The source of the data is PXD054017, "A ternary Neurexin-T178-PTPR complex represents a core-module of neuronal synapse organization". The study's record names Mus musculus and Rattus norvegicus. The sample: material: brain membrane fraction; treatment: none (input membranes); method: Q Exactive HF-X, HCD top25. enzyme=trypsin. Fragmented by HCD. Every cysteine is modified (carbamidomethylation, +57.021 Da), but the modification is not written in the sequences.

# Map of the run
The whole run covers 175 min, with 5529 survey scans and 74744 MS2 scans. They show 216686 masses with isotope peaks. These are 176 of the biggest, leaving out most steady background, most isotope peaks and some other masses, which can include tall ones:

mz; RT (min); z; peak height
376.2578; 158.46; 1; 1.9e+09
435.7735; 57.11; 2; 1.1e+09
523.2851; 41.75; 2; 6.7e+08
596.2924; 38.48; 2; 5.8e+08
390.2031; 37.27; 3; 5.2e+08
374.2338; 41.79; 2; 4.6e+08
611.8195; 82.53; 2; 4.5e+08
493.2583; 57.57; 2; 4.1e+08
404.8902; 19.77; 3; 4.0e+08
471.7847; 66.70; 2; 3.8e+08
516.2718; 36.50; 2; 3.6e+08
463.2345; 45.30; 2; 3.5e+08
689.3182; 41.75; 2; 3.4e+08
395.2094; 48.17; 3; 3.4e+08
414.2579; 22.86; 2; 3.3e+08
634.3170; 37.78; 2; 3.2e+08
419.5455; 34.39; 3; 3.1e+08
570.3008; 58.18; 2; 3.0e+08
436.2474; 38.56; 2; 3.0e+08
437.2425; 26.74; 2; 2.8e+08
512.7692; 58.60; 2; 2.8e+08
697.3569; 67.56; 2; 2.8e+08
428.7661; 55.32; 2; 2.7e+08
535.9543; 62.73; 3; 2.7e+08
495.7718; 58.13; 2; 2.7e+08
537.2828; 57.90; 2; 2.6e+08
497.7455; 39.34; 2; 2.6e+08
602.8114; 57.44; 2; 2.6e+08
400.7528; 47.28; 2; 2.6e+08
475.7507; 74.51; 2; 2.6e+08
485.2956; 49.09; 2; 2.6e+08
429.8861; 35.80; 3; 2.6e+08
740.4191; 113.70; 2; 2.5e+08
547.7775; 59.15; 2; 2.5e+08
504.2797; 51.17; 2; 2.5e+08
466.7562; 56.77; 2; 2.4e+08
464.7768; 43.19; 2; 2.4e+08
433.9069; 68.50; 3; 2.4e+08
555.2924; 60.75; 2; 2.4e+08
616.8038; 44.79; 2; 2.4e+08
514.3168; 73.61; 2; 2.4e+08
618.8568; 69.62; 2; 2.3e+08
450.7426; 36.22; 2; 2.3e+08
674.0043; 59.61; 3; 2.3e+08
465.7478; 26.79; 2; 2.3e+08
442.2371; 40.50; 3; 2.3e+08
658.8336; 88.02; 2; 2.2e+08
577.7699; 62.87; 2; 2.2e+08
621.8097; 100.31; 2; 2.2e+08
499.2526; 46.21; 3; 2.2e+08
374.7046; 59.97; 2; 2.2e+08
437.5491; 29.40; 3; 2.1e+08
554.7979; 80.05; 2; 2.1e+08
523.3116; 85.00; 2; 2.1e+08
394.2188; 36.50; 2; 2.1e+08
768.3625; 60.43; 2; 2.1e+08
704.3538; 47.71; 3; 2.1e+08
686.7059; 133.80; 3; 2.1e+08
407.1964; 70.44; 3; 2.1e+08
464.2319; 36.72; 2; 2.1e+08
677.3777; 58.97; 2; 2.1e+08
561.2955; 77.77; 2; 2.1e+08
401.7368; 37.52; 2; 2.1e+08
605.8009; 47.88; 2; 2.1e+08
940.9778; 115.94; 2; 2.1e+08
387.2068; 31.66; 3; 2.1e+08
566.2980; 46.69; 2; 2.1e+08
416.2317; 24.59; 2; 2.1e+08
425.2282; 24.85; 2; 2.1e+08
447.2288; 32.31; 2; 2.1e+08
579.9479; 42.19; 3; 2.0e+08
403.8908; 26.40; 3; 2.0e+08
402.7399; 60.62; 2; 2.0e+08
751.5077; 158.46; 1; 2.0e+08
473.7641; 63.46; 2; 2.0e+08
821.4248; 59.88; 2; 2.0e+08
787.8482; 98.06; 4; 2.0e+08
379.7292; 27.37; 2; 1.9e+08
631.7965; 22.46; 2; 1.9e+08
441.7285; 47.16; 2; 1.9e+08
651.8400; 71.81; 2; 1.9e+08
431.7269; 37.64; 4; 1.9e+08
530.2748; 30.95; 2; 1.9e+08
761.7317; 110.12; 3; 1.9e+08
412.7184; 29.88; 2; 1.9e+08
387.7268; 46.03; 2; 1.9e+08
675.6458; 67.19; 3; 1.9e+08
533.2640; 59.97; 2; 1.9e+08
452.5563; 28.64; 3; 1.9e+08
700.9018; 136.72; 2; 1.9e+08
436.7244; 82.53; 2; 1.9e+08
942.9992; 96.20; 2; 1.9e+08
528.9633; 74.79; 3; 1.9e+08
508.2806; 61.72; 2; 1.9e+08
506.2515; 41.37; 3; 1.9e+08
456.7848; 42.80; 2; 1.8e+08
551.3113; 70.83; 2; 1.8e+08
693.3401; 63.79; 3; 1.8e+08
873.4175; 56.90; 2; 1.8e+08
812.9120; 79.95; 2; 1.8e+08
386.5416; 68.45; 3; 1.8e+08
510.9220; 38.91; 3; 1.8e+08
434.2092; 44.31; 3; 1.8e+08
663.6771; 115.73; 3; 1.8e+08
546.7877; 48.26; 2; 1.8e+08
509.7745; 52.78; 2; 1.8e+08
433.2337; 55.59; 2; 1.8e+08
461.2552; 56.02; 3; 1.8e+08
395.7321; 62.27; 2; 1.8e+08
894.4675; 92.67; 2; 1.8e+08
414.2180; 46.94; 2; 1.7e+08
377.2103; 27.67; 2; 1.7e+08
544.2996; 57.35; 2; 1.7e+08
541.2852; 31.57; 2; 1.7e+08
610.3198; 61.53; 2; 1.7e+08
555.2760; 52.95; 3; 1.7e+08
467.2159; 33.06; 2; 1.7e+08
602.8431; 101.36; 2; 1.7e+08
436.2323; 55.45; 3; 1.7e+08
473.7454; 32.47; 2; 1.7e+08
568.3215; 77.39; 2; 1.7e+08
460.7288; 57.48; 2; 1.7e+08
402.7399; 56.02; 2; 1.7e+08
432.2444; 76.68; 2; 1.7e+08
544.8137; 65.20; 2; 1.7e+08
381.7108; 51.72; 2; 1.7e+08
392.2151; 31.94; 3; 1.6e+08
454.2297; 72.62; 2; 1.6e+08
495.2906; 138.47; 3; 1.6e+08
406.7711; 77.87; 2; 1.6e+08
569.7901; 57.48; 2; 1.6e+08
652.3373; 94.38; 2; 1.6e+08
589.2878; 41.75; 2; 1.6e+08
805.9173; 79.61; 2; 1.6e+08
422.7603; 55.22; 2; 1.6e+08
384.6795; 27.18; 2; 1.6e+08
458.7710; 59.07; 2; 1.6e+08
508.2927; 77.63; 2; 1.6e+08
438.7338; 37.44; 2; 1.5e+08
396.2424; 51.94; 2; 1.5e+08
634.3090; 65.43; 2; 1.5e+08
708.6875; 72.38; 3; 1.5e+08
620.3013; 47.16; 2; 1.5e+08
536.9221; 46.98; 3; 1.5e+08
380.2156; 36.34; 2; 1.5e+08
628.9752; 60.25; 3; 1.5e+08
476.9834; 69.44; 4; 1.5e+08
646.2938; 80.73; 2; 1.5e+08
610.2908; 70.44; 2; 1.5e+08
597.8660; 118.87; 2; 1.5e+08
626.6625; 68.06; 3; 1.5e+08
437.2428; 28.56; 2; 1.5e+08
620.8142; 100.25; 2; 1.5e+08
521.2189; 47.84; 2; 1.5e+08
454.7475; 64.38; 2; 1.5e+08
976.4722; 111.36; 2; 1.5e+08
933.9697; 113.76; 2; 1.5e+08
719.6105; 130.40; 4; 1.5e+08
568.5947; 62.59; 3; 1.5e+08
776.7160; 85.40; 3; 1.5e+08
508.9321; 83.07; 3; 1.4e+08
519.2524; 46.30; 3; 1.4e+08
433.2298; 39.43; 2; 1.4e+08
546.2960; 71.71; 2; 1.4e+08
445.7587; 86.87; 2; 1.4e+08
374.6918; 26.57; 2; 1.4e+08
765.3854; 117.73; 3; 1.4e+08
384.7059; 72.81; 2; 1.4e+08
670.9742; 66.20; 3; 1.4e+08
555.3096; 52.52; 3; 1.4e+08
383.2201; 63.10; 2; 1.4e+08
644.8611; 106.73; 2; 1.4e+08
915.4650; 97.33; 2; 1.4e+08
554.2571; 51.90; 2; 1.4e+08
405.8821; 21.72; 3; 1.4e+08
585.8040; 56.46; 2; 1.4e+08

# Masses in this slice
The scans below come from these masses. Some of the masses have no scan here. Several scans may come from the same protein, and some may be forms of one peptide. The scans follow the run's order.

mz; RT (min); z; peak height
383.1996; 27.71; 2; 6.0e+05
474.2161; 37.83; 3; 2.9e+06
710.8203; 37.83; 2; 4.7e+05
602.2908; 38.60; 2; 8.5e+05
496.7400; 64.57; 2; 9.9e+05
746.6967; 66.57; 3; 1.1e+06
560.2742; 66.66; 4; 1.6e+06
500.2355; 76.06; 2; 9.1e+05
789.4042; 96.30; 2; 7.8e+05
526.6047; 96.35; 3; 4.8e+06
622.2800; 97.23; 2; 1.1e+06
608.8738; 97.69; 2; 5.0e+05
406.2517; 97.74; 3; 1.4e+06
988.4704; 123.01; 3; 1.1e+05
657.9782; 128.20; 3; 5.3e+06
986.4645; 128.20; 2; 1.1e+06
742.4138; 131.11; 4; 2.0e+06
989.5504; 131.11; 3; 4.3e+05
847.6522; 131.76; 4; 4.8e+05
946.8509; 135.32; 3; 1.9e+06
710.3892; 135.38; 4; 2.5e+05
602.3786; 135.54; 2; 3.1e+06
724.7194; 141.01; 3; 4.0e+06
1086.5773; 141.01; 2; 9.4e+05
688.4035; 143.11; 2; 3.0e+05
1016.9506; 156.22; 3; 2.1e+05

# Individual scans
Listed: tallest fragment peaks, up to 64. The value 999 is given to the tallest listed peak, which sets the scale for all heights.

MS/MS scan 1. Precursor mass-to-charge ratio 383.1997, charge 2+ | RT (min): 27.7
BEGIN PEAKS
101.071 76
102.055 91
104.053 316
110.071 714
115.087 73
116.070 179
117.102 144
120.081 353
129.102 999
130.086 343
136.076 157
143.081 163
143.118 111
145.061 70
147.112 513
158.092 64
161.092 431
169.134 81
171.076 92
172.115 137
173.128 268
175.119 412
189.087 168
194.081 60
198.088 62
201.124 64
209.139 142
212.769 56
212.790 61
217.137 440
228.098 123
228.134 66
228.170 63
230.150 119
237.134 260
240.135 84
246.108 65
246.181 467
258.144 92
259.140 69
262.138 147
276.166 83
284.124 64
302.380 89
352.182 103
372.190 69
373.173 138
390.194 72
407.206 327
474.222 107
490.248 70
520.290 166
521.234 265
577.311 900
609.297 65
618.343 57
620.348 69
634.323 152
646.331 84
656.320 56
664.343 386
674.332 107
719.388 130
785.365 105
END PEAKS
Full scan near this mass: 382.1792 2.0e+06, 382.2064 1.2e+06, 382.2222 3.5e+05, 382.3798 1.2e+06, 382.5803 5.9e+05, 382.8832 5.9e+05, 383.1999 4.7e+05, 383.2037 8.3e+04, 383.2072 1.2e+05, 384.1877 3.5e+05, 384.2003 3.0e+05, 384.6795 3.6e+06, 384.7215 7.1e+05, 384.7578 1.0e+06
Peak identities: 104.053 (imm(M)); 158.092 (y1-NH3); 161.092 (a2); 171.076 (b2-H2O); 175.119 (y1); 189.087 (b2); 228.098 (b3-H2O); 240.135 (internal-SGL-H2O); 246.108 (b3); 258.144 (internal-SGL); 259.140 (y2-NH3); 276.166 (y2); 407.206 (y3); 520.290 (y4); 577.311 (y5); 646.331 (y6-H2O); 664.343 (y6)
Assignment: TSGLMTR 99%
From: CUB and sushi domain-containing protein 1 (Csmd1, Q923L3)

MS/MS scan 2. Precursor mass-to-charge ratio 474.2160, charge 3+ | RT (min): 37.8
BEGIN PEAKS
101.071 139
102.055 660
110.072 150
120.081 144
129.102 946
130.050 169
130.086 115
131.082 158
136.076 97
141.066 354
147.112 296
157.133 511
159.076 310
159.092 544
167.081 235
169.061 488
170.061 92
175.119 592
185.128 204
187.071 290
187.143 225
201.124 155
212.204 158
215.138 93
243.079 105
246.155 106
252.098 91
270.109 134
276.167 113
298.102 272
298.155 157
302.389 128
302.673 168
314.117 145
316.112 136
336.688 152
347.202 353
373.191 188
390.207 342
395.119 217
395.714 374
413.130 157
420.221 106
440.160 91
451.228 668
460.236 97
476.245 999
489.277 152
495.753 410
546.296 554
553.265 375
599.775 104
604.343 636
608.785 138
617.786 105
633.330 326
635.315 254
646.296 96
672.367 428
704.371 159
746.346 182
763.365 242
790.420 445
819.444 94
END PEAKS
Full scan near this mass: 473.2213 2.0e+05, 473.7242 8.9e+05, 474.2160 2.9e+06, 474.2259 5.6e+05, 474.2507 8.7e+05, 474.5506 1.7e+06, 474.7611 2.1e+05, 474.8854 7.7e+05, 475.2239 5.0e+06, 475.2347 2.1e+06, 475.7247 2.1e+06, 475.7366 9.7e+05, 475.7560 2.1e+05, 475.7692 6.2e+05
Peak identities: 102.055 (a1); 159.076 (a2); 159.092 (imm(W)); 169.061 (b2-H2O); 170.061 (b2-H2O iso1); 175.119 (y1); 187.071 (b2); 246.155 (y2); 298.102 (b3-H2O); 302.673 (y5++); 316.112 (b3); 347.202 (y3); 395.714 (y6++); 413.130 (b4-H2O); 451.228 (y7-H2O++); 460.236 (y7++); 476.245 (y4); 495.753 (y8++); 553.265 (y9++); 604.343 (y5); 608.785 (y10-H2O++); 617.786 (y10++); 646.296 (y11++); 790.420 (y6)
Assignment: EGEDAEWKETAR 99%
From: Electroneutral sodium bicarbonate exchanger 1 (Slc4a8, Q8JZR6)

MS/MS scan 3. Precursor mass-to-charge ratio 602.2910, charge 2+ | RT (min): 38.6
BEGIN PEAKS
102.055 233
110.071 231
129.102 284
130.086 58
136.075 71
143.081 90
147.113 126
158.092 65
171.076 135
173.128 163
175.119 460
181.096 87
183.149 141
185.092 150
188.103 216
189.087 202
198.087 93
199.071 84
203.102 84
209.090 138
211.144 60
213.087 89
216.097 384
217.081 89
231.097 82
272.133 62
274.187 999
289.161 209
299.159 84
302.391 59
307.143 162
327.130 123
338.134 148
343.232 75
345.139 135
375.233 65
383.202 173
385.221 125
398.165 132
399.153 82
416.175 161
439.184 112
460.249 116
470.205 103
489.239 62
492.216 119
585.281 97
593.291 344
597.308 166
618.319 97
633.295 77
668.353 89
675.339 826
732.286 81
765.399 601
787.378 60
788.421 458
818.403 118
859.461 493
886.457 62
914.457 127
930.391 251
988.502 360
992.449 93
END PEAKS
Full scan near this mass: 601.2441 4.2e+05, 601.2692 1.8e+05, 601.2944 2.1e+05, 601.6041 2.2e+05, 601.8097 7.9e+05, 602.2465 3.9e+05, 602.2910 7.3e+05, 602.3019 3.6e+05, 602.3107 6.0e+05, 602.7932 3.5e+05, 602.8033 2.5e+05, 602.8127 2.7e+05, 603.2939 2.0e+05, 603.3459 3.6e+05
Peak identities: 102.055 (imm(E)); 110.071 (imm(H)); 158.092 (y1-NH3); 175.119 (y1); 181.096 (a2); 209.090 (b2); 274.187 (y2); 299.159 (y5++); 338.134 (b3); 383.202 (y7++); 439.184 (b4); 460.249 (y4); 489.239 (y9-H2O++); 492.216 (internal-PAHAD); 593.291 (precursor-H2O++); 597.308 (y5); 633.295 (internal-PETPAH); 668.353 (y6); 765.399 (y7); 930.391 (b9)
Assignment: (pyro)-QPETPAHADVR 99%
From: CUB and sushi domain-containing protein 1 (Csmd1, Q923L3)
Probable co-eluting peptide: NTEAIGNEVTR, charge 2, m/z 602.30; its peaks: 216.097 (b2); 345.139 (b3); 375.233 (y3); 416.175 (b4); 618.319 (y5); 675.339 (y6); 788.421 (y7); 859.461 (y8); 988.502 (y9)

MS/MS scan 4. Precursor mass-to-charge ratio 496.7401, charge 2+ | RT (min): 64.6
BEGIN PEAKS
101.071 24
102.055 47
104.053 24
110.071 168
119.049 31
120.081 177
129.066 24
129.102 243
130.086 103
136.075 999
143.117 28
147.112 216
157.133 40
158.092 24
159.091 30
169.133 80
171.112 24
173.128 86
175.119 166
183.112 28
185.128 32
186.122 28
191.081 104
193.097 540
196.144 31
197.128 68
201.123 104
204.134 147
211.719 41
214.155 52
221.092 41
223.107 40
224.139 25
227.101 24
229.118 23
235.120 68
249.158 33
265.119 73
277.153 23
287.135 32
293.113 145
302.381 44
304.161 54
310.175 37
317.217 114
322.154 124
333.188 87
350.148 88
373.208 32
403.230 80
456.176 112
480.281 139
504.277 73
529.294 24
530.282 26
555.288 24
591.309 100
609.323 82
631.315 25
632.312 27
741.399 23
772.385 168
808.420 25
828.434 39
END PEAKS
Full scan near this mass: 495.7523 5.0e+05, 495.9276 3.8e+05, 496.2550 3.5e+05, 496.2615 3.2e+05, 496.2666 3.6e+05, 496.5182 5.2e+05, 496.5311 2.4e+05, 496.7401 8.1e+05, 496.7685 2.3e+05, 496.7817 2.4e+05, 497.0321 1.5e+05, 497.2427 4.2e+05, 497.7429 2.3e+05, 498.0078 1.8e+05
Peak identities: 102.055 (imm(E)); 129.102 (y1-H2O); 130.086 (y1-NH3); 136.075 (imm(Y)); 143.117 (internal-LG-CO); 147.112 (y1); 171.112 (internal-LG); 186.122 (y2-H2O); 193.097 (a2); 204.134 (y2); 221.092 (b2); 249.158 (internal-YL-CO); 265.119 (internal-YE-CO); 277.153 (internal-YL); 293.113 (internal-YE); 317.217 (y3); 456.176 (internal-YYE); 480.281 (y4); 591.309 (y5-H2O); 609.323 (y5); 772.385 (y6)
Assignment: GYYEYLGK 99%
From: CUB and sushi domain-containing protein 1 (Csmd1, Q923L3)

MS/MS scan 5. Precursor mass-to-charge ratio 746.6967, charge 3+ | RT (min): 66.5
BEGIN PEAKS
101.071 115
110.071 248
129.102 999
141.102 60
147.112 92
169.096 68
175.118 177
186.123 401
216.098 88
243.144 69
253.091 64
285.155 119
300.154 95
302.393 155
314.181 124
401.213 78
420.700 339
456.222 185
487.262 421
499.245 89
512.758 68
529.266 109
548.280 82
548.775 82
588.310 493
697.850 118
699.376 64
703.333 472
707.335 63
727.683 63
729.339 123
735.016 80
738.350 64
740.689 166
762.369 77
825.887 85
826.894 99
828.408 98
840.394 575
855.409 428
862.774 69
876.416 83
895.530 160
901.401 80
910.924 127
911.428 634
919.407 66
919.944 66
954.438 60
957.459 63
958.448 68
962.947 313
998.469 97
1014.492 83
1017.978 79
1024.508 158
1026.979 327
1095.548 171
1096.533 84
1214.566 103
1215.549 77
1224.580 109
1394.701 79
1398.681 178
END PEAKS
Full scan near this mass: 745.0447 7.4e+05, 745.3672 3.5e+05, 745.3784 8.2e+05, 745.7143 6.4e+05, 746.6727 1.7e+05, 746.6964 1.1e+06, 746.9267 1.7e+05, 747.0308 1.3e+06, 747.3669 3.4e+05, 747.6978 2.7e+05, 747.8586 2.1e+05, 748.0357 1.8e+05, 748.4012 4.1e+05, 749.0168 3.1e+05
Peak identities: 101.071 (imm(Q)); 110.071 (imm(H)); 169.096 (b2-NH3); 175.118 (y1); 186.123 (b2); 216.098 (internal-SQ); 243.144 (b3); 253.091 (internal-HD); 300.154 (internal-EGL); 314.181 (b4); 401.213 (b5); 420.700 (y7++); 456.222 (y8++); 487.262 (y4); 512.758 (y9++); 529.266 (b6); 548.280 (y10++); 548.775 (y10++ iso1); 588.310 (y5); 697.850 (y13++); 703.333 (y6); 727.683 (y21+++); 740.689 (precursor-H2O+++); 762.369 (y14++); 825.887 (b17++); 826.894 (y15++); 840.394 (y7); 855.409 (y16++); 876.416 (b18++); 901.401 (b10); 910.924 (y17-NH3++); 911.428 (y8); 954.438 (y18-NH3++); 962.947 (y18++); 998.469 (y19++); 1014.492 (b11); 1017.978 (y20-H2O++); 1024.508 (y9); 1026.979 (y20++); 1095.548 (y10); 1096.533 (y10 iso1); 1214.566 (b13); 1224.580 (y11); 1394.701 (y13); 1398.681 (b15)
Assignment: GKGASQGEEGLEALAHDTPSQR 99%
From: Electroneutral sodium bicarbonate exchanger 1 (Slc4a8, Q8JZR6)

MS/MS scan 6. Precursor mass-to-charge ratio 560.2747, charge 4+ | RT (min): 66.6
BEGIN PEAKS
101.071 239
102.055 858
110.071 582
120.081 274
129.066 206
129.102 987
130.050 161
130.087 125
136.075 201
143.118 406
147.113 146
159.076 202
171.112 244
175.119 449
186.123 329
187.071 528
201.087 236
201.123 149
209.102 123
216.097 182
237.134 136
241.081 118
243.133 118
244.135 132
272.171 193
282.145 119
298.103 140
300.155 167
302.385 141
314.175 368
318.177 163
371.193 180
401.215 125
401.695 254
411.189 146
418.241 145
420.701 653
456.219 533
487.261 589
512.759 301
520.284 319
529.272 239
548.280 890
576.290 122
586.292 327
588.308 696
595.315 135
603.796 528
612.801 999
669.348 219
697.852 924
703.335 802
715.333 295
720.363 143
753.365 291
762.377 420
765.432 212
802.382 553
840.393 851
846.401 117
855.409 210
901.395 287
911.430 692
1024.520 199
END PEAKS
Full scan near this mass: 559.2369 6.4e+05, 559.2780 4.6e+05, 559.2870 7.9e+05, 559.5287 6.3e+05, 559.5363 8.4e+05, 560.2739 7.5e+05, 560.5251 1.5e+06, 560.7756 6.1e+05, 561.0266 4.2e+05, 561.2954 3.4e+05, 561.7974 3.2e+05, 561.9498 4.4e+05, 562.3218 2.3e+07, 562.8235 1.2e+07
The same neutral mass as scan 5, in a different charge state and at about the same time. Recurring here: scan 5's y8, y8++, y9, y9++, y10++, y13++, y14++ and y16++.
Peak identities: 101.071 (imm(Q)); 102.055 (imm(E)); 110.071 (imm(H)); 129.066 (internal-GA); 143.118 (internal-GL-CO); 159.076 (internal-AS); 171.112 (internal-GL); 175.119 (y1); 186.123 (b2); 187.071 (internal-GE); 201.087 (internal-EA); 209.102 (internal-AH); 216.097 (internal-SQ); 243.133 (internal-LE); 244.135 (y4++); 282.145 (internal-EGL-H2O); 300.155 (internal-EGL); 314.175 (internal-LEA); 371.193 (internal-GLEA); 401.215 (b5); 420.701 (y7++); 456.219 (y8++); 487.261 (y4); 512.759 (y9++); 529.272 (b6); 548.280 (y10++); 586.292 (b7); 588.308 (y5); 603.796 (y11-H2O++); 612.801 (y11++); 669.348 (y12++); 697.852 (y13++); 703.335 (y6); 715.333 (b8); 753.365 (y14-H2O++); 762.377 (y14++); 840.393 (y7); 846.401 (y16-H2O++); 855.409 (y16++); 901.395 (b10); 911.430 (y8); 1024.520 (y9)
Assignment: GKGASQGEEGLEALAHDTPSQR 99%
From: Electroneutral sodium bicarbonate exchanger 1 (Slc4a8, Q8JZR6)

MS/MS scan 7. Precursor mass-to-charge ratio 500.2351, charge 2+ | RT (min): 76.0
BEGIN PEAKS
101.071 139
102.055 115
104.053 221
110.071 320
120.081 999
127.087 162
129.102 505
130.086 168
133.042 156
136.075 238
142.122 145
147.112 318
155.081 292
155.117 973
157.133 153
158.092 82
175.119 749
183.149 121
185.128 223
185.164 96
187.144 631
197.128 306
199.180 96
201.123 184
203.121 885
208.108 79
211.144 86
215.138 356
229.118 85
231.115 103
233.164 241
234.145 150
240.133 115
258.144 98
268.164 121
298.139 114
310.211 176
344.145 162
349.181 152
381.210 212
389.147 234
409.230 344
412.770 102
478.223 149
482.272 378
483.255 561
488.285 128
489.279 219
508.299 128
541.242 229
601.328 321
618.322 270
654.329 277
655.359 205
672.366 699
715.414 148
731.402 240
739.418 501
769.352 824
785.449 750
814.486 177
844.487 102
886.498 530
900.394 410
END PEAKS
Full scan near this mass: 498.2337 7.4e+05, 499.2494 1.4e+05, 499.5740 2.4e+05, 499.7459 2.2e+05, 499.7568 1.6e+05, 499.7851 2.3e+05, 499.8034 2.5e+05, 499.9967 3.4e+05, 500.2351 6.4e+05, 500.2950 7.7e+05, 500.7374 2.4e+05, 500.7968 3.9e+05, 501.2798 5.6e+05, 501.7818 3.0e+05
Peak identities: 104.053 (imm(M)); 120.081 (imm(F)); 129.102 (y1-H2O); 130.086 (y1-NH3); 133.042 (imm(C(cam))); 147.112 (y1); 203.121 (a2); 231.115 (b2); 234.145 (y2); 381.210 (y3); 389.147 (internal-DLC); 541.242 (y4); 654.329 (y5); 769.352 (y6); 900.394 (y7)
Assignment: VMDLCFSK 99%
From: Electroneutral sodium bicarbonate exchanger 1 (Slc4a8, Q8JZR6)

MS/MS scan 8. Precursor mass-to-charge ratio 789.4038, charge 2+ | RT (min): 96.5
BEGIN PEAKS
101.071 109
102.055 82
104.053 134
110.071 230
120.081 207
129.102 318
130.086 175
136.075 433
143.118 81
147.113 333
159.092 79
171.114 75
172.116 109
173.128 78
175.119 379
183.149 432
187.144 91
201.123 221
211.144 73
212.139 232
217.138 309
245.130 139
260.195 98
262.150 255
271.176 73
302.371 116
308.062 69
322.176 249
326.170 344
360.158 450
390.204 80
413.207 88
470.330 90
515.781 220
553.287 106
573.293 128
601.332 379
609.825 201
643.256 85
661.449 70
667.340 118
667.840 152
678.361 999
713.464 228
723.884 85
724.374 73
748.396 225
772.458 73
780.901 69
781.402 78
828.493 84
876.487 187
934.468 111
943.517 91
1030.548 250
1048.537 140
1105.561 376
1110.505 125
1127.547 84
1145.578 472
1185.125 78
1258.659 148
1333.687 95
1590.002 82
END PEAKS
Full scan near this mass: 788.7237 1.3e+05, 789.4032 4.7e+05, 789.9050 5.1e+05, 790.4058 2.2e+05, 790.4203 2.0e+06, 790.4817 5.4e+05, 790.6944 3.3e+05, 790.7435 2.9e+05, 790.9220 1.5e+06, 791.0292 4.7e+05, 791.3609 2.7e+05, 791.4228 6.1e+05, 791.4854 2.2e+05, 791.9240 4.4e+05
Peak identities: 102.055 (imm(E)); 104.053 (imm(M)); 120.081 (imm(F)); 175.119 (y1); 217.138 (a2); 245.130 (b2); 262.150 (y2); 360.158 (b3); 553.287 (y10++); 601.332 (y5); 609.825 (y11++); 667.340 (y12++); 667.840 (y12++ iso1); 723.884 (y13++); 724.374 (y13++ iso1); 748.396 (y6); 876.487 (y7); 1048.537 (y9); 1105.561 (y10); 1333.687 (y12)
Assignment: MLDIGGDKFPLESR 99%
From: Electroneutral sodium bicarbonate exchanger 1 (Slc4a8, Q8JZR6)

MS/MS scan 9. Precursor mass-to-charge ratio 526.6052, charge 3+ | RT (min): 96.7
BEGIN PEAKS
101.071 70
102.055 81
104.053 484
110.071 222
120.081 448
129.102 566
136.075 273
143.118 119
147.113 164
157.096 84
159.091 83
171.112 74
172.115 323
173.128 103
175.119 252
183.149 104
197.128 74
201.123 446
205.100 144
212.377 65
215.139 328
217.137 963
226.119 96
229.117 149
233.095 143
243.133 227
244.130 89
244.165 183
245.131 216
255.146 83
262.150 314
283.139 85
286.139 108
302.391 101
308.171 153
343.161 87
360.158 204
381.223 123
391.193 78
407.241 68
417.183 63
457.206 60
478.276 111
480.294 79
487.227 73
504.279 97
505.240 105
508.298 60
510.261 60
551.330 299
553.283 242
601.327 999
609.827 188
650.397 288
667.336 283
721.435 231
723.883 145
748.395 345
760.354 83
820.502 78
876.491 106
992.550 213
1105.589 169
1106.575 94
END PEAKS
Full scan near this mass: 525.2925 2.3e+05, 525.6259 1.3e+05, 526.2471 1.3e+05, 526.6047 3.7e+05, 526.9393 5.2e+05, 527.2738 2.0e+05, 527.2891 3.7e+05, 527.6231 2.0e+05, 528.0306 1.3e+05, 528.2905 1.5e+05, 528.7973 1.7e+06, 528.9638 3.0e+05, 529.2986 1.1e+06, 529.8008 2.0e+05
The same neutral mass as scan 8, in a different charge state and at about the same time. The peaks in common include that scan's y2, y5, y6, y7, y10++, y11++, y12++ and y13++.
Peak identities: 102.055 (imm(E)); 104.053 (imm(M)); 120.081 (imm(F)); 143.118 (internal-IG-CO); 171.112 (internal-IG); 175.119 (y1); 201.123 (internal-LD-CO); 217.137 (a2); 229.117 (internal-LD); 244.130 (y4-NH3++); 245.131 (b2); 262.150 (y2); 286.139 (internal-DIG); 343.161 (internal-DIGG); 360.158 (b3); 391.193 (y3); 504.279 (y4); 553.283 (y10++); 601.327 (y5); 609.827 (y11++); 667.336 (y12++); 723.883 (y13++); 748.395 (y6); 876.491 (y7)
Assignment: MLDIGGDKFPLESR 99%
From: Electroneutral sodium bicarbonate exchanger 1 (Slc4a8, Q8JZR6)
Probable co-eluting peptide: IETMLGDVAVAVHPK, charge 3, m/z 527.29; its peaks: 147.113 (y1); 243.133 (b2); 244.165 (y2); 381.223 (y3); 480.294 (y4); 551.330 (y5); 650.397 (y6); 721.435 (y7); 760.354 (b7); 820.502 (y8); 992.550 (y10)

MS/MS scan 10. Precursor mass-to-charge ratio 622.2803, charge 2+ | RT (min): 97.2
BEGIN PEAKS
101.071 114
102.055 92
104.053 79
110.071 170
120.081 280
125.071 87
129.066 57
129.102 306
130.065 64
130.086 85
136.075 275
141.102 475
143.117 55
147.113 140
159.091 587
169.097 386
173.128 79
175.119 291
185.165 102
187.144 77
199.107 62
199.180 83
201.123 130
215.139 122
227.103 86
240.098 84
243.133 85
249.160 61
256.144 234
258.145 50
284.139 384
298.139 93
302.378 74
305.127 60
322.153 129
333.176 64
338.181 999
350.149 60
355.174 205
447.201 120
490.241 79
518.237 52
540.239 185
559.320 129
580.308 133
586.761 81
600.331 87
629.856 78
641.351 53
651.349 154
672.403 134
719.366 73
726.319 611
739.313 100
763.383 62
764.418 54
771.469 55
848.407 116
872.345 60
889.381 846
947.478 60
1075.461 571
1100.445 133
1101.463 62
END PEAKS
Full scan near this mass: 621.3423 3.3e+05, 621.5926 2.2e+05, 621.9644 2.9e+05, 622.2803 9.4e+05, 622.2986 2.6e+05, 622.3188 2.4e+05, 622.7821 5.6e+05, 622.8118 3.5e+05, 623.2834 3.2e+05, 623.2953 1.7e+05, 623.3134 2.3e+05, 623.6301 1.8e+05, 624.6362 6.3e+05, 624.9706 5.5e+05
Peak identities: 136.075 (imm(Y)); 141.102 (a2); 159.091 (imm(W)); 169.097 (b2); 175.119 (y1); 256.144 (internal-PW-CO); 284.139 (internal-PW); 322.153 (internal-WY-CO); 338.181 (y2); 350.149 (internal-WY); 355.174 (b3); 447.201 (internal-PWY); 490.241 (a4); 518.237 (b4); 540.239 (y4); 586.761 (y8++); 726.319 (y5); 889.381 (y6); 1075.461 (y7)
Assignment: APWYWSDYR 99%
From: Electroneutral sodium bicarbonate exchanger 1 (Slc4a8, Q8JZR6)

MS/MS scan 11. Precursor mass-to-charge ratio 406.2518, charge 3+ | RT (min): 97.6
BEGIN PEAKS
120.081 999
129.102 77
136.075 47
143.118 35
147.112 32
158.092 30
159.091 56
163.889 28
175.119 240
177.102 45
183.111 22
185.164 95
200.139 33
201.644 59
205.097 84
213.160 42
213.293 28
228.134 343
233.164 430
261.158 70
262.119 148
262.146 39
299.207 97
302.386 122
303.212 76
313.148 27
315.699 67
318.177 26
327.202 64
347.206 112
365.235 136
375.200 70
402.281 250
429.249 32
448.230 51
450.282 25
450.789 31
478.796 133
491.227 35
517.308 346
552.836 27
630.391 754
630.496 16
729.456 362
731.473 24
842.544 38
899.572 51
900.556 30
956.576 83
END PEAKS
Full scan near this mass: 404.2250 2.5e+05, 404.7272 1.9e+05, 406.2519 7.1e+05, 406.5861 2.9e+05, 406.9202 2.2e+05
Peak identities: 120.081 (imm(F)); 158.092 (y1-NH3); 175.119 (y1); 177.102 (internal-FG-CO); 185.164 (internal-LV-CO); 201.644 (y3++); 205.097 (internal-FG); 213.160 (internal-LV); 228.134 (internal-GGL); 233.164 (a2); 261.158 (b2); 262.119 (internal-FGG); 303.212 (y2); 315.699 (y5++); 318.177 (b3); 327.202 (internal-GGLV); 347.206 (a4); 365.235 (y6++); 375.200 (b4); 402.281 (y3); 450.282 (y8++); 478.796 (y9++); 517.308 (y4); 630.391 (y5); 729.456 (y6); 842.544 (y7); 899.572 (y8); 956.576 (y9)
Assignment: LFGGLVLDVKR 99%
From: Electroneutral sodium bicarbonate exchanger 1 (Slc4a8, Q8JZR6)

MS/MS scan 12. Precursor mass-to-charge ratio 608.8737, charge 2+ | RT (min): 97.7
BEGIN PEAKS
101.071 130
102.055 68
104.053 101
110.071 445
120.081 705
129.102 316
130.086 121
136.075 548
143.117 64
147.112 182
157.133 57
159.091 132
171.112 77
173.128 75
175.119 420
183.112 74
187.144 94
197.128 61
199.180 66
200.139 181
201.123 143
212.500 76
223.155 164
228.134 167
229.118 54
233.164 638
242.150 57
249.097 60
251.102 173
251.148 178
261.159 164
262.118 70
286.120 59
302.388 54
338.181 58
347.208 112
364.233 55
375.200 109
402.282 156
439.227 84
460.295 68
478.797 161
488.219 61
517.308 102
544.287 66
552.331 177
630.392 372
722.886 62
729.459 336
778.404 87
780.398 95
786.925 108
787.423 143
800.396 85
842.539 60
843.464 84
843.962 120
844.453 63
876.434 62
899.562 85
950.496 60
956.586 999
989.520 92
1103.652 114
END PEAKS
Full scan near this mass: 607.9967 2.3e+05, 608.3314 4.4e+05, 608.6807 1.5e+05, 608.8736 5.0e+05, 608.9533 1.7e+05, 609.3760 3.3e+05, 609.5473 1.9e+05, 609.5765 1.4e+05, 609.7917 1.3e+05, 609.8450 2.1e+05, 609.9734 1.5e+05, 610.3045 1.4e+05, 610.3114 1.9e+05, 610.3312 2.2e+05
Same neutral mass as scan 11, at another charge and at about the same time. The peaks in common include that scan's y3, y4, y5, y6, y7, y8, y9 and y9++.
Peak identities: 120.081 (imm(F)); 143.117 (internal-GL-CO); 171.112 (internal-GL); 175.119 (y1); 201.123 (internal-LD-CO); 228.134 (internal-GGL); 229.118 (internal-LD); 233.164 (a2); 261.159 (b2); 262.118 (internal-FGG); 347.208 (a4); 375.200 (b4); 402.282 (y3); 478.797 (y9++); 517.308 (y4); 552.331 (y10++); 630.392 (y5); 729.459 (y6); 842.539 (y7); 899.562 (y8); 956.586 (y9); 1103.652 (y10)
Assignment: LFGGLVLDVKR 99%
From: Electroneutral sodium bicarbonate exchanger 1 (Slc4a8, Q8JZR6)

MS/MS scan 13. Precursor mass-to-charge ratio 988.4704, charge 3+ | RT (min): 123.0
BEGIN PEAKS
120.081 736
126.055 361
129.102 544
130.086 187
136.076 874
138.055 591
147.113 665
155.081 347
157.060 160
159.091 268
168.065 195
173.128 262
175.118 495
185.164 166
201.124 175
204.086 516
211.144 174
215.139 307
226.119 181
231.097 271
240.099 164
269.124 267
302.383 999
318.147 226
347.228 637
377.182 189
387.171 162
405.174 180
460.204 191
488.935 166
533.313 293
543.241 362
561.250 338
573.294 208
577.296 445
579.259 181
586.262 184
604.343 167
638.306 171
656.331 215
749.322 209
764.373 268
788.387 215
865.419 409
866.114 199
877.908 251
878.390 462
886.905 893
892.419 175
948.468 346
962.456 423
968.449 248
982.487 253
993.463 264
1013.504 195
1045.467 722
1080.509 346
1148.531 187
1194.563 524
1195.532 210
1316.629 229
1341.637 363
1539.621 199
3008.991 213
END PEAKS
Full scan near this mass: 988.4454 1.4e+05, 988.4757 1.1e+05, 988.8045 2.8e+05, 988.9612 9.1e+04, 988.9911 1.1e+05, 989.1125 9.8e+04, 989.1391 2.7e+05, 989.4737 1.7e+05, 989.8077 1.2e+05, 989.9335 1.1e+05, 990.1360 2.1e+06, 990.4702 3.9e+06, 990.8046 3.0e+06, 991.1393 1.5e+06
Peak identities: 120.081 (imm(F)); 129.102 (y1-H2O); 130.086 (y1-NH3); 136.076 (imm(Y)); 147.113 (y1); 155.081 (internal-PG); 159.091 (imm(W)); 173.128 (internal-LS-CO); 201.124 (internal-LS); 231.097 (b2); 269.124 (internal-PGN); 318.147 (internal-PGY); 347.228 (y3); 405.174 (internal-SPGY); 533.313 (y4); 543.241 (b6-H2O); 561.250 (b6); 579.259 (internal-PGNYF); 586.262 (internal-PGYPGN); 604.343 (y5); 656.331 (b7-H2O); 764.373 (y6); 865.419 (y7); 877.908 (y15-H2O++); 878.390 (y15-NH3++); 886.905 (y15++); 968.449 (y16++); 993.463 (y8); 1045.467 (y18++); 1080.509 (y9); 1194.563 (y10); 1341.637 (y11)
Assignment: TESSGVILSPGYPGNYFNSQTCAWSIK 99%
From: CUB and sushi domain-containing protein 1 (Csmd1, Q923L3)

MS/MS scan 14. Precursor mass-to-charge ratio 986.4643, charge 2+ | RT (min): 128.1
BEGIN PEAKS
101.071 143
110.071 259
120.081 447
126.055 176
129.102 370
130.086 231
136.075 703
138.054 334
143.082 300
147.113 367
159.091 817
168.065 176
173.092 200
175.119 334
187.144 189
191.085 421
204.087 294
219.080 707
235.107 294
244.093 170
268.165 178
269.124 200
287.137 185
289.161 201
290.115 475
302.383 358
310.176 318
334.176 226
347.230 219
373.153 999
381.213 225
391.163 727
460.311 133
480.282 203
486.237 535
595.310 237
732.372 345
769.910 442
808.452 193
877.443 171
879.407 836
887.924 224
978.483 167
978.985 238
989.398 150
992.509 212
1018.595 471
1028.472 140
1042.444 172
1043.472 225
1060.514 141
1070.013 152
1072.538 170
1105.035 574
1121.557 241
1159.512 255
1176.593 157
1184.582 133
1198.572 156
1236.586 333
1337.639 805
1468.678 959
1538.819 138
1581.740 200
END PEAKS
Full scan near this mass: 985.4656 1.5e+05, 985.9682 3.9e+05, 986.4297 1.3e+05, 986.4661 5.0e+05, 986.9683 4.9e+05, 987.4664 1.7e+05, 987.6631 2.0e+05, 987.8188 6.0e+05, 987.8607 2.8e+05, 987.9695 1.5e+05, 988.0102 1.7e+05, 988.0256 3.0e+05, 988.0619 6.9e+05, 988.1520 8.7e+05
Peak identities: 110.071 (imm(H)); 120.081 (imm(F)); 129.102 (y1-H2O); 130.086 (y1-NH3); 136.075 (imm(Y)); 147.113 (y1); 173.092 (internal-AT); 191.085 (a2); 219.080 (b2); 235.107 (internal-AY); 290.115 (b3); 310.176 (y2); 334.176 (internal-VAY); 373.153 (b4-H2O); 381.213 (y3); 391.163 (b4); 480.282 (y4); 486.237 (b5-H2O); 595.310 (y5); 732.372 (y6); 877.443 (y15++); 992.509 (y8); 1121.557 (y9); 1236.586 (y10); 1337.639 (y11); 1468.678 (y12); 1581.740 (y13)
Assignment: SMATIMTDEIFHDVAYK 99%
From: Electroneutral sodium bicarbonate exchanger 1 (Slc4a8, Q8JZR6)

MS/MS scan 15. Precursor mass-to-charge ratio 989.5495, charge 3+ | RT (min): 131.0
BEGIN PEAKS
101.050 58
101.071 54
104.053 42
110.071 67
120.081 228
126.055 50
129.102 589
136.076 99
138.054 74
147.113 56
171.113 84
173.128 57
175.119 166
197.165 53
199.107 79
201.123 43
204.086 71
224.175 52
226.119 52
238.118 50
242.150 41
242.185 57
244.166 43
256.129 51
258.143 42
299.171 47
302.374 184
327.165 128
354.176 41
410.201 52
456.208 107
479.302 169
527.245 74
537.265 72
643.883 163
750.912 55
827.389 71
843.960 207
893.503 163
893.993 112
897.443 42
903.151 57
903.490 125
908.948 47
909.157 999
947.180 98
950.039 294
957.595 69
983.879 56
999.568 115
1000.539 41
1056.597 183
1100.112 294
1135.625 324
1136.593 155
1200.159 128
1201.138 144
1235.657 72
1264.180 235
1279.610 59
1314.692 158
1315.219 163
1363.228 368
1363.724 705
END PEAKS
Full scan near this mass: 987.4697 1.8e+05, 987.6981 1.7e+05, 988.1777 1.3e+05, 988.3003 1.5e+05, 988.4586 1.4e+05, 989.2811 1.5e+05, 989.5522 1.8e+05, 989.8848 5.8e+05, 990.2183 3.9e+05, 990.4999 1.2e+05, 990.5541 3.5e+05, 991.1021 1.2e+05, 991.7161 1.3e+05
Peak identities: 120.081 (imm(F)); 171.113 (internal-VA); 175.119 (y1); 199.107 (internal-PT); 224.175 (b2-H2O); 238.118 (internal-PTG-H2O); 242.185 (b2); 256.129 (internal-PTG); 327.165 (internal-PTGA); 456.208 (internal-PTGAE); 479.302 (y8++); 527.245 (internal-PTGAEA); 643.883 (y11++); 843.960 (y15++); 893.503 (y16++); 893.993 (y16++ iso1); 909.157 (y26+++); 950.039 (y17++); 957.595 (y8); 983.879 (precursor-NH3+++); 999.568 (y18++); 1056.597 (y19++); 1100.112 (y20++); 1135.625 (y21++); 1200.159 (y22++); 1235.657 (y23++); 1264.180 (y24++); 1314.692 (y25++); 1363.228 (y26++); 1363.724 (y26++ iso1)
Assignment: KIPTGAEASNVLVGEVDTLDRPIVAFVR 99%
From: Electroneutral sodium bicarbonate exchanger 1 (Slc4a8, Q8JZR6)

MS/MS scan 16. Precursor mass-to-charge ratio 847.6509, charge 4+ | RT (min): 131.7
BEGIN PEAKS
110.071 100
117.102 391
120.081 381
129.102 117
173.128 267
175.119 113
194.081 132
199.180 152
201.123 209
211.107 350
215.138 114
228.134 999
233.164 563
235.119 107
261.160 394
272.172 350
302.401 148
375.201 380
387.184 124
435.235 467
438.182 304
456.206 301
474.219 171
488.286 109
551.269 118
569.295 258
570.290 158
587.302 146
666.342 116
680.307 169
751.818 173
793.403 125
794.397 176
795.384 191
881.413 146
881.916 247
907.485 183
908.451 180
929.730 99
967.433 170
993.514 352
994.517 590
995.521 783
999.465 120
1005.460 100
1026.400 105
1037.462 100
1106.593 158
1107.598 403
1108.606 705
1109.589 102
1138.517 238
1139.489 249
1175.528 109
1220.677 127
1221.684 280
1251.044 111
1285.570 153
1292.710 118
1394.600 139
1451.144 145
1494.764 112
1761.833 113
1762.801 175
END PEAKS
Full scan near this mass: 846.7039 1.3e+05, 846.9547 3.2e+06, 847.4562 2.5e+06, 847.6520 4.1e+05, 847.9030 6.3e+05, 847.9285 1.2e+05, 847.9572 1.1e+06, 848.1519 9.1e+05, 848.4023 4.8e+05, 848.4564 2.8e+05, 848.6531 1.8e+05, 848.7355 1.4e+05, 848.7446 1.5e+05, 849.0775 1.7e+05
Peak identities: 110.071 (imm(H)); 120.081 (imm(F)); 129.102 (y1-H2O); 211.107 (b2-NH3); 228.134 (b2); 375.201 (b3); 438.182 (y3); 488.286 (b4); 551.269 (y4); 680.307 (y5); 881.413 (y14++); 881.916 (y14++ iso1); 929.730 (y23+++); 967.433 (y24+++); 999.465 (y16++); 1037.462 (y8); 1138.517 (y9); 1285.570 (y10); 1761.833 (y14)
Assignment: VQFILGTEEDEEHVPHELFTELDEICMK 90%
From: Electroneutral sodium bicarbonate exchanger 1 (Slc4a8, Q8JZR6)

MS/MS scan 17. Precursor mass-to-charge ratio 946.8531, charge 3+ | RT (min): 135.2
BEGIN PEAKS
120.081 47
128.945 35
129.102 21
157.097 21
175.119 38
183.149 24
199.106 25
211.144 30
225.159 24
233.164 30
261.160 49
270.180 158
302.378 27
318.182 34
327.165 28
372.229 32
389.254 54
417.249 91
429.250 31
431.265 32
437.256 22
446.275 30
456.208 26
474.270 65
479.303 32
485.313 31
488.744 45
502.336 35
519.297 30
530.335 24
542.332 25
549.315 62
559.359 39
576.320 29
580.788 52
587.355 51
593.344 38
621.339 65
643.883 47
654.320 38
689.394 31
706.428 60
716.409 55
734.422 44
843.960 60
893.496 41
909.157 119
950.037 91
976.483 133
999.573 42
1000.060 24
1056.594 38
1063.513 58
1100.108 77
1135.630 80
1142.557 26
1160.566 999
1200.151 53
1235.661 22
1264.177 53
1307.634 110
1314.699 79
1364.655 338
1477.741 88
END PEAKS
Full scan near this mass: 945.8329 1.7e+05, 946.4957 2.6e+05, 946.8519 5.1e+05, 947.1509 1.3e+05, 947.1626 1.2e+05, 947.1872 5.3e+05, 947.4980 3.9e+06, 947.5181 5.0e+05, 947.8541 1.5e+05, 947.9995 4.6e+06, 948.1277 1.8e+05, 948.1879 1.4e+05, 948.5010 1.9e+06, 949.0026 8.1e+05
Against scan 15, the neutral mass is about 128.09 Da lighter. Recurring here: scan 15's y19++, y20++, y21++, y22++, y23++, y24++, y25++ and y26+++.
Peak identities: 120.081 (imm(F)); 175.119 (y1); 183.149 (a2); 211.144 (b2); 270.180 (internal-LVG); 318.182 (internal-VAF); 327.165 (internal-PTGA); 417.249 (internal-VAFV); 431.265 (internal-IVAF); 456.208 (internal-PTGAE); 479.303 (y8++); 643.883 (y11++); 843.960 (y15++); 893.496 (y16++); 909.157 (y26+++); 950.037 (y17++); 999.573 (y18++); 1000.060 (y18++ iso1); 1056.594 (y19++); 1100.108 (y20++); 1135.630 (y21++); 1200.151 (y22++); 1235.661 (y23++); 1264.177 (y24++); 1314.699 (y25++)
Assignment: IPTGAEASNVLVGEVDTLDRPIVAFVR 99%
From: Electroneutral sodium bicarbonate exchanger 1 (Slc4a8, Q8JZR6)

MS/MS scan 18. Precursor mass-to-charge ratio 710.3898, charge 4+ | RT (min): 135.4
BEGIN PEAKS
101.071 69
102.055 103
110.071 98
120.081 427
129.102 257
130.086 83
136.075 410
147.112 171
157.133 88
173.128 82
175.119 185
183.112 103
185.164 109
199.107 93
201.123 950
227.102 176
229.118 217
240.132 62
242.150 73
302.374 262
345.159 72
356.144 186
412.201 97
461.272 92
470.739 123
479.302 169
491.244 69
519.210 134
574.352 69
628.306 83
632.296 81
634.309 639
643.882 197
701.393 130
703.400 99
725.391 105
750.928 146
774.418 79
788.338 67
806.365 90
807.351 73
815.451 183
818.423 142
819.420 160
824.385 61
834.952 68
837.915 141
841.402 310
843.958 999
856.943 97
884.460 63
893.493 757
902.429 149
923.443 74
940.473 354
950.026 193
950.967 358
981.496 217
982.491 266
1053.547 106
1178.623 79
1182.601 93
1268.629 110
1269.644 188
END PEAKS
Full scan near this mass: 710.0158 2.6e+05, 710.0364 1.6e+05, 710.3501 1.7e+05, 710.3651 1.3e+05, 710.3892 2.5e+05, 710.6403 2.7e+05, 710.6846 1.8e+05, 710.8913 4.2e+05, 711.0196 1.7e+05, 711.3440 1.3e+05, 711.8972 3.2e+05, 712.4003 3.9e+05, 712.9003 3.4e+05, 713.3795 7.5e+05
Same neutral mass as scan 17, in a different charge state and at about the same time. The peaks in common include scan 17's y1, y8++, y11++, y15++, y16++ and y17++.
Peak identities: 102.055 (imm(E)); 120.081 (imm(F)); 175.119 (y1); 479.302 (y8++); 643.882 (y11++); 701.393 (y12++); 750.928 (y13++); 815.451 (y14++); 824.385 (b9-NH3); 834.952 (y15-H2O++); 841.402 (b9); 843.958 (y15++); 893.493 (y16++); 923.443 (b10-NH3); 940.473 (b10); 950.026 (y17++); 1053.547 (b11)
Assignment: IPTGAEASNVLVGEVDTLDRPIVAFVR 90%
From: Electroneutral sodium bicarbonate exchanger 1 (Slc4a8, Q8JZR6)

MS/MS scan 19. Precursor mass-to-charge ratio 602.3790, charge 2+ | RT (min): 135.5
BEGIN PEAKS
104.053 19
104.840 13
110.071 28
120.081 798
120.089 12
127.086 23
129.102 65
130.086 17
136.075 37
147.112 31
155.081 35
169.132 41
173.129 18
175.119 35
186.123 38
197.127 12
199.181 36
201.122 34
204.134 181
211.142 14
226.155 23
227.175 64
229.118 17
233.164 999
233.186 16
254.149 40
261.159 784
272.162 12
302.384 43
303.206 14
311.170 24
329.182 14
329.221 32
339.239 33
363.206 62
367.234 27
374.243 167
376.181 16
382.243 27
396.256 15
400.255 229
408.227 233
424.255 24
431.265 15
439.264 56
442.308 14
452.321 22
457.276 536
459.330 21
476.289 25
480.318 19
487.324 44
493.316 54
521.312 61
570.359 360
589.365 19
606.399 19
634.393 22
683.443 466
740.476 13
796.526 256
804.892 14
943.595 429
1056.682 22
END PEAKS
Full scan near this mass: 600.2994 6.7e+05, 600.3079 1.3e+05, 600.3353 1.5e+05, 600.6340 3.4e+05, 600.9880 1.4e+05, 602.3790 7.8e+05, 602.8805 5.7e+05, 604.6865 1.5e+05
Peak identities: 120.081 (imm(F)); 127.086 (internal-GP-CO); 129.102 (y1-H2O); 130.086 (y1-NH3); 147.112 (y1); 155.081 (internal-GP); 169.132 (internal-PV-CO); 186.123 (y2-H2O); 197.127 (internal-PV); 199.181 (internal-IL-CO); 204.134 (y2); 227.175 (internal-IL); 233.164 (a2); 254.149 (internal-GPV); 261.159 (b2); 303.206 (y3); 311.170 (internal-GPVG); 367.234 (internal-LGPV); 374.243 (internal-LFI); 382.243 (y4-H2O); 400.255 (y4); 408.227 (b3); 457.276 (y5); 487.324 (internal-LFIL); 493.316 (a4); 521.312 (b4); 570.359 (y6); 606.399 (a5); 634.393 (b5); 683.443 (y7); 796.526 (y8); 943.595 (y9); 1056.682 (y10)
Assignment: FLFILLGPVGK 99%
From: Electroneutral sodium bicarbonate exchanger 1 (Slc4a8, Q8JZR6)

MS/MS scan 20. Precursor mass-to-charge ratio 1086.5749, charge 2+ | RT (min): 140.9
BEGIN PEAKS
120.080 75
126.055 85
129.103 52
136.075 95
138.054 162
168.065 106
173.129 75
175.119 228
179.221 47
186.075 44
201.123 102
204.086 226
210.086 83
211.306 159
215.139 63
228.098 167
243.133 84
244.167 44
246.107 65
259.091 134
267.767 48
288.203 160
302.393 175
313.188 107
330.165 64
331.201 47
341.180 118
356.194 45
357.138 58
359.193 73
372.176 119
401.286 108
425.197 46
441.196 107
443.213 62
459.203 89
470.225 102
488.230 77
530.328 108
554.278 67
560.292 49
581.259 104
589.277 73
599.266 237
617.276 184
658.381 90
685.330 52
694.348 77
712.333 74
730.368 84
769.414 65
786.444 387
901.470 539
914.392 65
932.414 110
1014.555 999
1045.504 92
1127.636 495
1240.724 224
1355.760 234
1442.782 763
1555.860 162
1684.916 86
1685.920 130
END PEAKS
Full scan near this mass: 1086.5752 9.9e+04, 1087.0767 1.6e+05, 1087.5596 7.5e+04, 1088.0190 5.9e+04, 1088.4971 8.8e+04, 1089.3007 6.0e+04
Peak identities: 173.129 (internal-SI-CO); 175.119 (y1); 201.123 (internal-SI); 215.139 (internal-IE-CO); 228.098 (b3-H2O); 243.133 (internal-IE); 246.107 (b3); 259.091 (internal-EE); 288.203 (y2); 330.165 (internal-SIE); 331.201 (a4); 341.180 (b4-H2O); 359.193 (b4); 372.176 (internal-IEE); 401.286 (y3); 459.203 (internal-SIEE); 470.225 (b5-H2O); 488.230 (b5); 530.328 (y4); 589.277 (a6); 599.266 (b6-H2O); 617.276 (b6); 658.381 (y5); 730.368 (b7); 769.414 (y6-NH3); 786.444 (y6); 901.470 (y7); 932.414 (b9); 1014.555 (y8); 1045.504 (b10); 1127.636 (y9); 1240.724 (y10); 1355.760 (y11); 1442.782 (y12); 1555.860 (y13); 1684.916 (y14); 1685.920 (y14 iso1)
Assignment: ASSIEEISDLILDQQELLR 99%
From: Electroneutral sodium bicarbonate exchanger 1 (Slc4a8, Q8JZR6)

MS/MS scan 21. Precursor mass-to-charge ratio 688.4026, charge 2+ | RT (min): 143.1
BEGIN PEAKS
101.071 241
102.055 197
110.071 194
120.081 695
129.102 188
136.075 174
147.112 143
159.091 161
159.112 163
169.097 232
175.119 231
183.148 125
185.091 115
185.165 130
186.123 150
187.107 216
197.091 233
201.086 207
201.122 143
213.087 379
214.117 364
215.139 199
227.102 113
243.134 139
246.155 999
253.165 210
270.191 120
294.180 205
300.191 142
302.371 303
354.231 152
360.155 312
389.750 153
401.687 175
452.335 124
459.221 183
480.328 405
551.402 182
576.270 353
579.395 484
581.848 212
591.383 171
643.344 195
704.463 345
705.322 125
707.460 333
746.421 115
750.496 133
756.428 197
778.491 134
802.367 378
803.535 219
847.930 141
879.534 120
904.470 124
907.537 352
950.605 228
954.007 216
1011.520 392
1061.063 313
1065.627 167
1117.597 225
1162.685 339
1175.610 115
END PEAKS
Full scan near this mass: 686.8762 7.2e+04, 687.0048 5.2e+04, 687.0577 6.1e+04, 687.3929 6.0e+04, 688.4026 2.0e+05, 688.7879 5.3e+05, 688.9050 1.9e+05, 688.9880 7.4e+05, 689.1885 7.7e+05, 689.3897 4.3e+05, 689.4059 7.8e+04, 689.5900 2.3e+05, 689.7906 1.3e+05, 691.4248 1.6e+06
Peak identities: 120.081 (imm(F)); 129.102 (y1-H2O); 147.112 (y1); 186.123 (a2); 197.091 (b2-NH3); 214.117 (b2); 294.180 (y2); 360.155 (internal-PDF); 459.221 (internal-PDFV); 581.848 (y10++); 591.383 (y5); 643.344 (internal-PDFVIA); 704.463 (y6); 803.535 (y7); 950.605 (y8); 1065.627 (y9); 1162.685 (y10)
Assignment: VNPDFVIALIFK 99%
From: CUB and sushi domain-containing protein 1 (Csmd1, Q923L3)

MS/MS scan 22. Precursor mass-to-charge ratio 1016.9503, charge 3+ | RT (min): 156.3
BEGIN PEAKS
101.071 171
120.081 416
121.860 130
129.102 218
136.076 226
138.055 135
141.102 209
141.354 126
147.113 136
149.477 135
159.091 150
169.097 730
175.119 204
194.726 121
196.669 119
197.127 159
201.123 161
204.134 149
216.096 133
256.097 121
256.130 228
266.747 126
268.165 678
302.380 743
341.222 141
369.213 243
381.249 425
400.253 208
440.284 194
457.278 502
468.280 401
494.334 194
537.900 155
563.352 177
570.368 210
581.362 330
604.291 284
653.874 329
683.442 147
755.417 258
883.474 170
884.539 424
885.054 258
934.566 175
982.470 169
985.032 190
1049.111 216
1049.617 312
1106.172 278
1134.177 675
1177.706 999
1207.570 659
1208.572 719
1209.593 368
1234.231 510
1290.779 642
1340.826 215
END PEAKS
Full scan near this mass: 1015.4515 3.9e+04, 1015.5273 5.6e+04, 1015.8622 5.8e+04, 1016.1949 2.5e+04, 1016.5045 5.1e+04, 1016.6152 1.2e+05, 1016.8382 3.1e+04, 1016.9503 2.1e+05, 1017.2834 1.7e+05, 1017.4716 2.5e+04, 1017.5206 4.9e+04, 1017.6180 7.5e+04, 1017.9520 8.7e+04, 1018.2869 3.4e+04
Peak identities: 120.081 (imm(F)); 129.102 (y1-H2O); 147.113 (y1); 201.123 (b2); 204.134 (y2); 256.130 (internal-SPA); 268.165 (internal-PAV); 341.222 (a4); 369.213 (b4); 381.249 (internal-PAVL); 400.253 (y4); 440.284 (a5); 457.278 (y5); 468.280 (b5); 494.334 (internal-PAVLL); 563.352 (b6-H2O); 570.368 (y6); 581.362 (b6); 683.442 (y7); 884.539 (y16++); 885.054 (y16++ iso1); 1049.111 (y19++); 1049.617 (y19++ iso1); 1134.177 (y21++); 1177.706 (y22++); 1234.231 (y23++); 1290.779 (y24++)
Assignment: LSPAVLLSGLTEVPIPTRFLFILLGPVGK with an M+1 precursor 99%
From: Electroneutral sodium bicarbonate exchanger 1 (Slc4a8, Q8JZR6)

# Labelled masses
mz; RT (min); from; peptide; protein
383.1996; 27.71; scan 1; TSGLMTR; Csmd1
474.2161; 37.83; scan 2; EGEDAEWKETAR; Slc4a8
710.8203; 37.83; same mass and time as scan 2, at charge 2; EGEDAEWKETAR; Slc4a8
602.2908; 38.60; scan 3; (pyro)-QPETPAHADVR; Csmd1
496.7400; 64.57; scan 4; GYYEYLGK; Csmd1
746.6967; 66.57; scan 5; GKGASQGEEGLEALAHDTPSQR; Slc4a8
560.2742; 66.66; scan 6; GKGASQGEEGLEALAHDTPSQR; Slc4a8
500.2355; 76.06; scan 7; VMDLCFSK; Slc4a8
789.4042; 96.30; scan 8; MLDIGGDKFPLESR; Slc4a8
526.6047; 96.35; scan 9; MLDIGGDKFPLESR; Slc4a8
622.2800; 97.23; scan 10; APWYWSDYR; Slc4a8
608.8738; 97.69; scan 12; LFGGLVLDVKR; Slc4a8
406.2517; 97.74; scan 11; LFGGLVLDVKR; Slc4a8
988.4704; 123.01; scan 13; TESSGVILSPGYPGNYFNSQTCAWSIK; Csmd1
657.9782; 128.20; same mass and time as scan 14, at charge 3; SMATIMTDEIFHDVAYK; Slc4a8
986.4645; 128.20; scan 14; SMATIMTDEIFHDVAYK; Slc4a8
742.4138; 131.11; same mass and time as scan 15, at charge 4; KIPTGAEASNVLVGEVDTLDRPIVAFVR; Slc4a8
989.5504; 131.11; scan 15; KIPTGAEASNVLVGEVDTLDRPIVAFVR; Slc4a8
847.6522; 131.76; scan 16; VQFILGTEEDEEHVPHELFTELDEICMK; Slc4a8
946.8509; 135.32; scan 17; IPTGAEASNVLVGEVDTLDRPIVAFVR; Slc4a8
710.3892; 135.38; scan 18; IPTGAEASNVLVGEVDTLDRPIVAFVR; Slc4a8
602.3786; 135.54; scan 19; FLFILLGPVGK; Slc4a8
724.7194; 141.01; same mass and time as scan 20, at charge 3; ASSIEEISDLILDQQELLR; Slc4a8
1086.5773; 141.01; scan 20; ASSIEEISDLILDQQELLR; Slc4a8
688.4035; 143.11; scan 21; VNPDFVIALIFK; Csmd1
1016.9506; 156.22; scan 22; LSPAVLLSGLTEVPIPTRFLFILLGPVGK with an M+1 precursor; Slc4a8

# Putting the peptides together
- Scans 1, 3, 4, 13 and 21: 5 peptides of CUB and sushi domain-containing protein 1 (Csmd1, Q923L3). These scans cover residues 1483-1494, 2326-2352, 3011-3017, 3277-3287 and 3360-3367 of its 3564 residues.
- Scans 2, 5, 6, 7, 8, 9, 10, 11, 12, 14, 15, 16, 17, 18, 19, 20 and 22: 13 peptides of Electroneutral sodium bicarbonate exchanger 1 (Slc4a8, Q8JZR6). These scans cover residues 77-138, 184-202, 291-347, 357-373, 449-459, 461-469, 989-996 and 1028-1041 of its 1089 residues.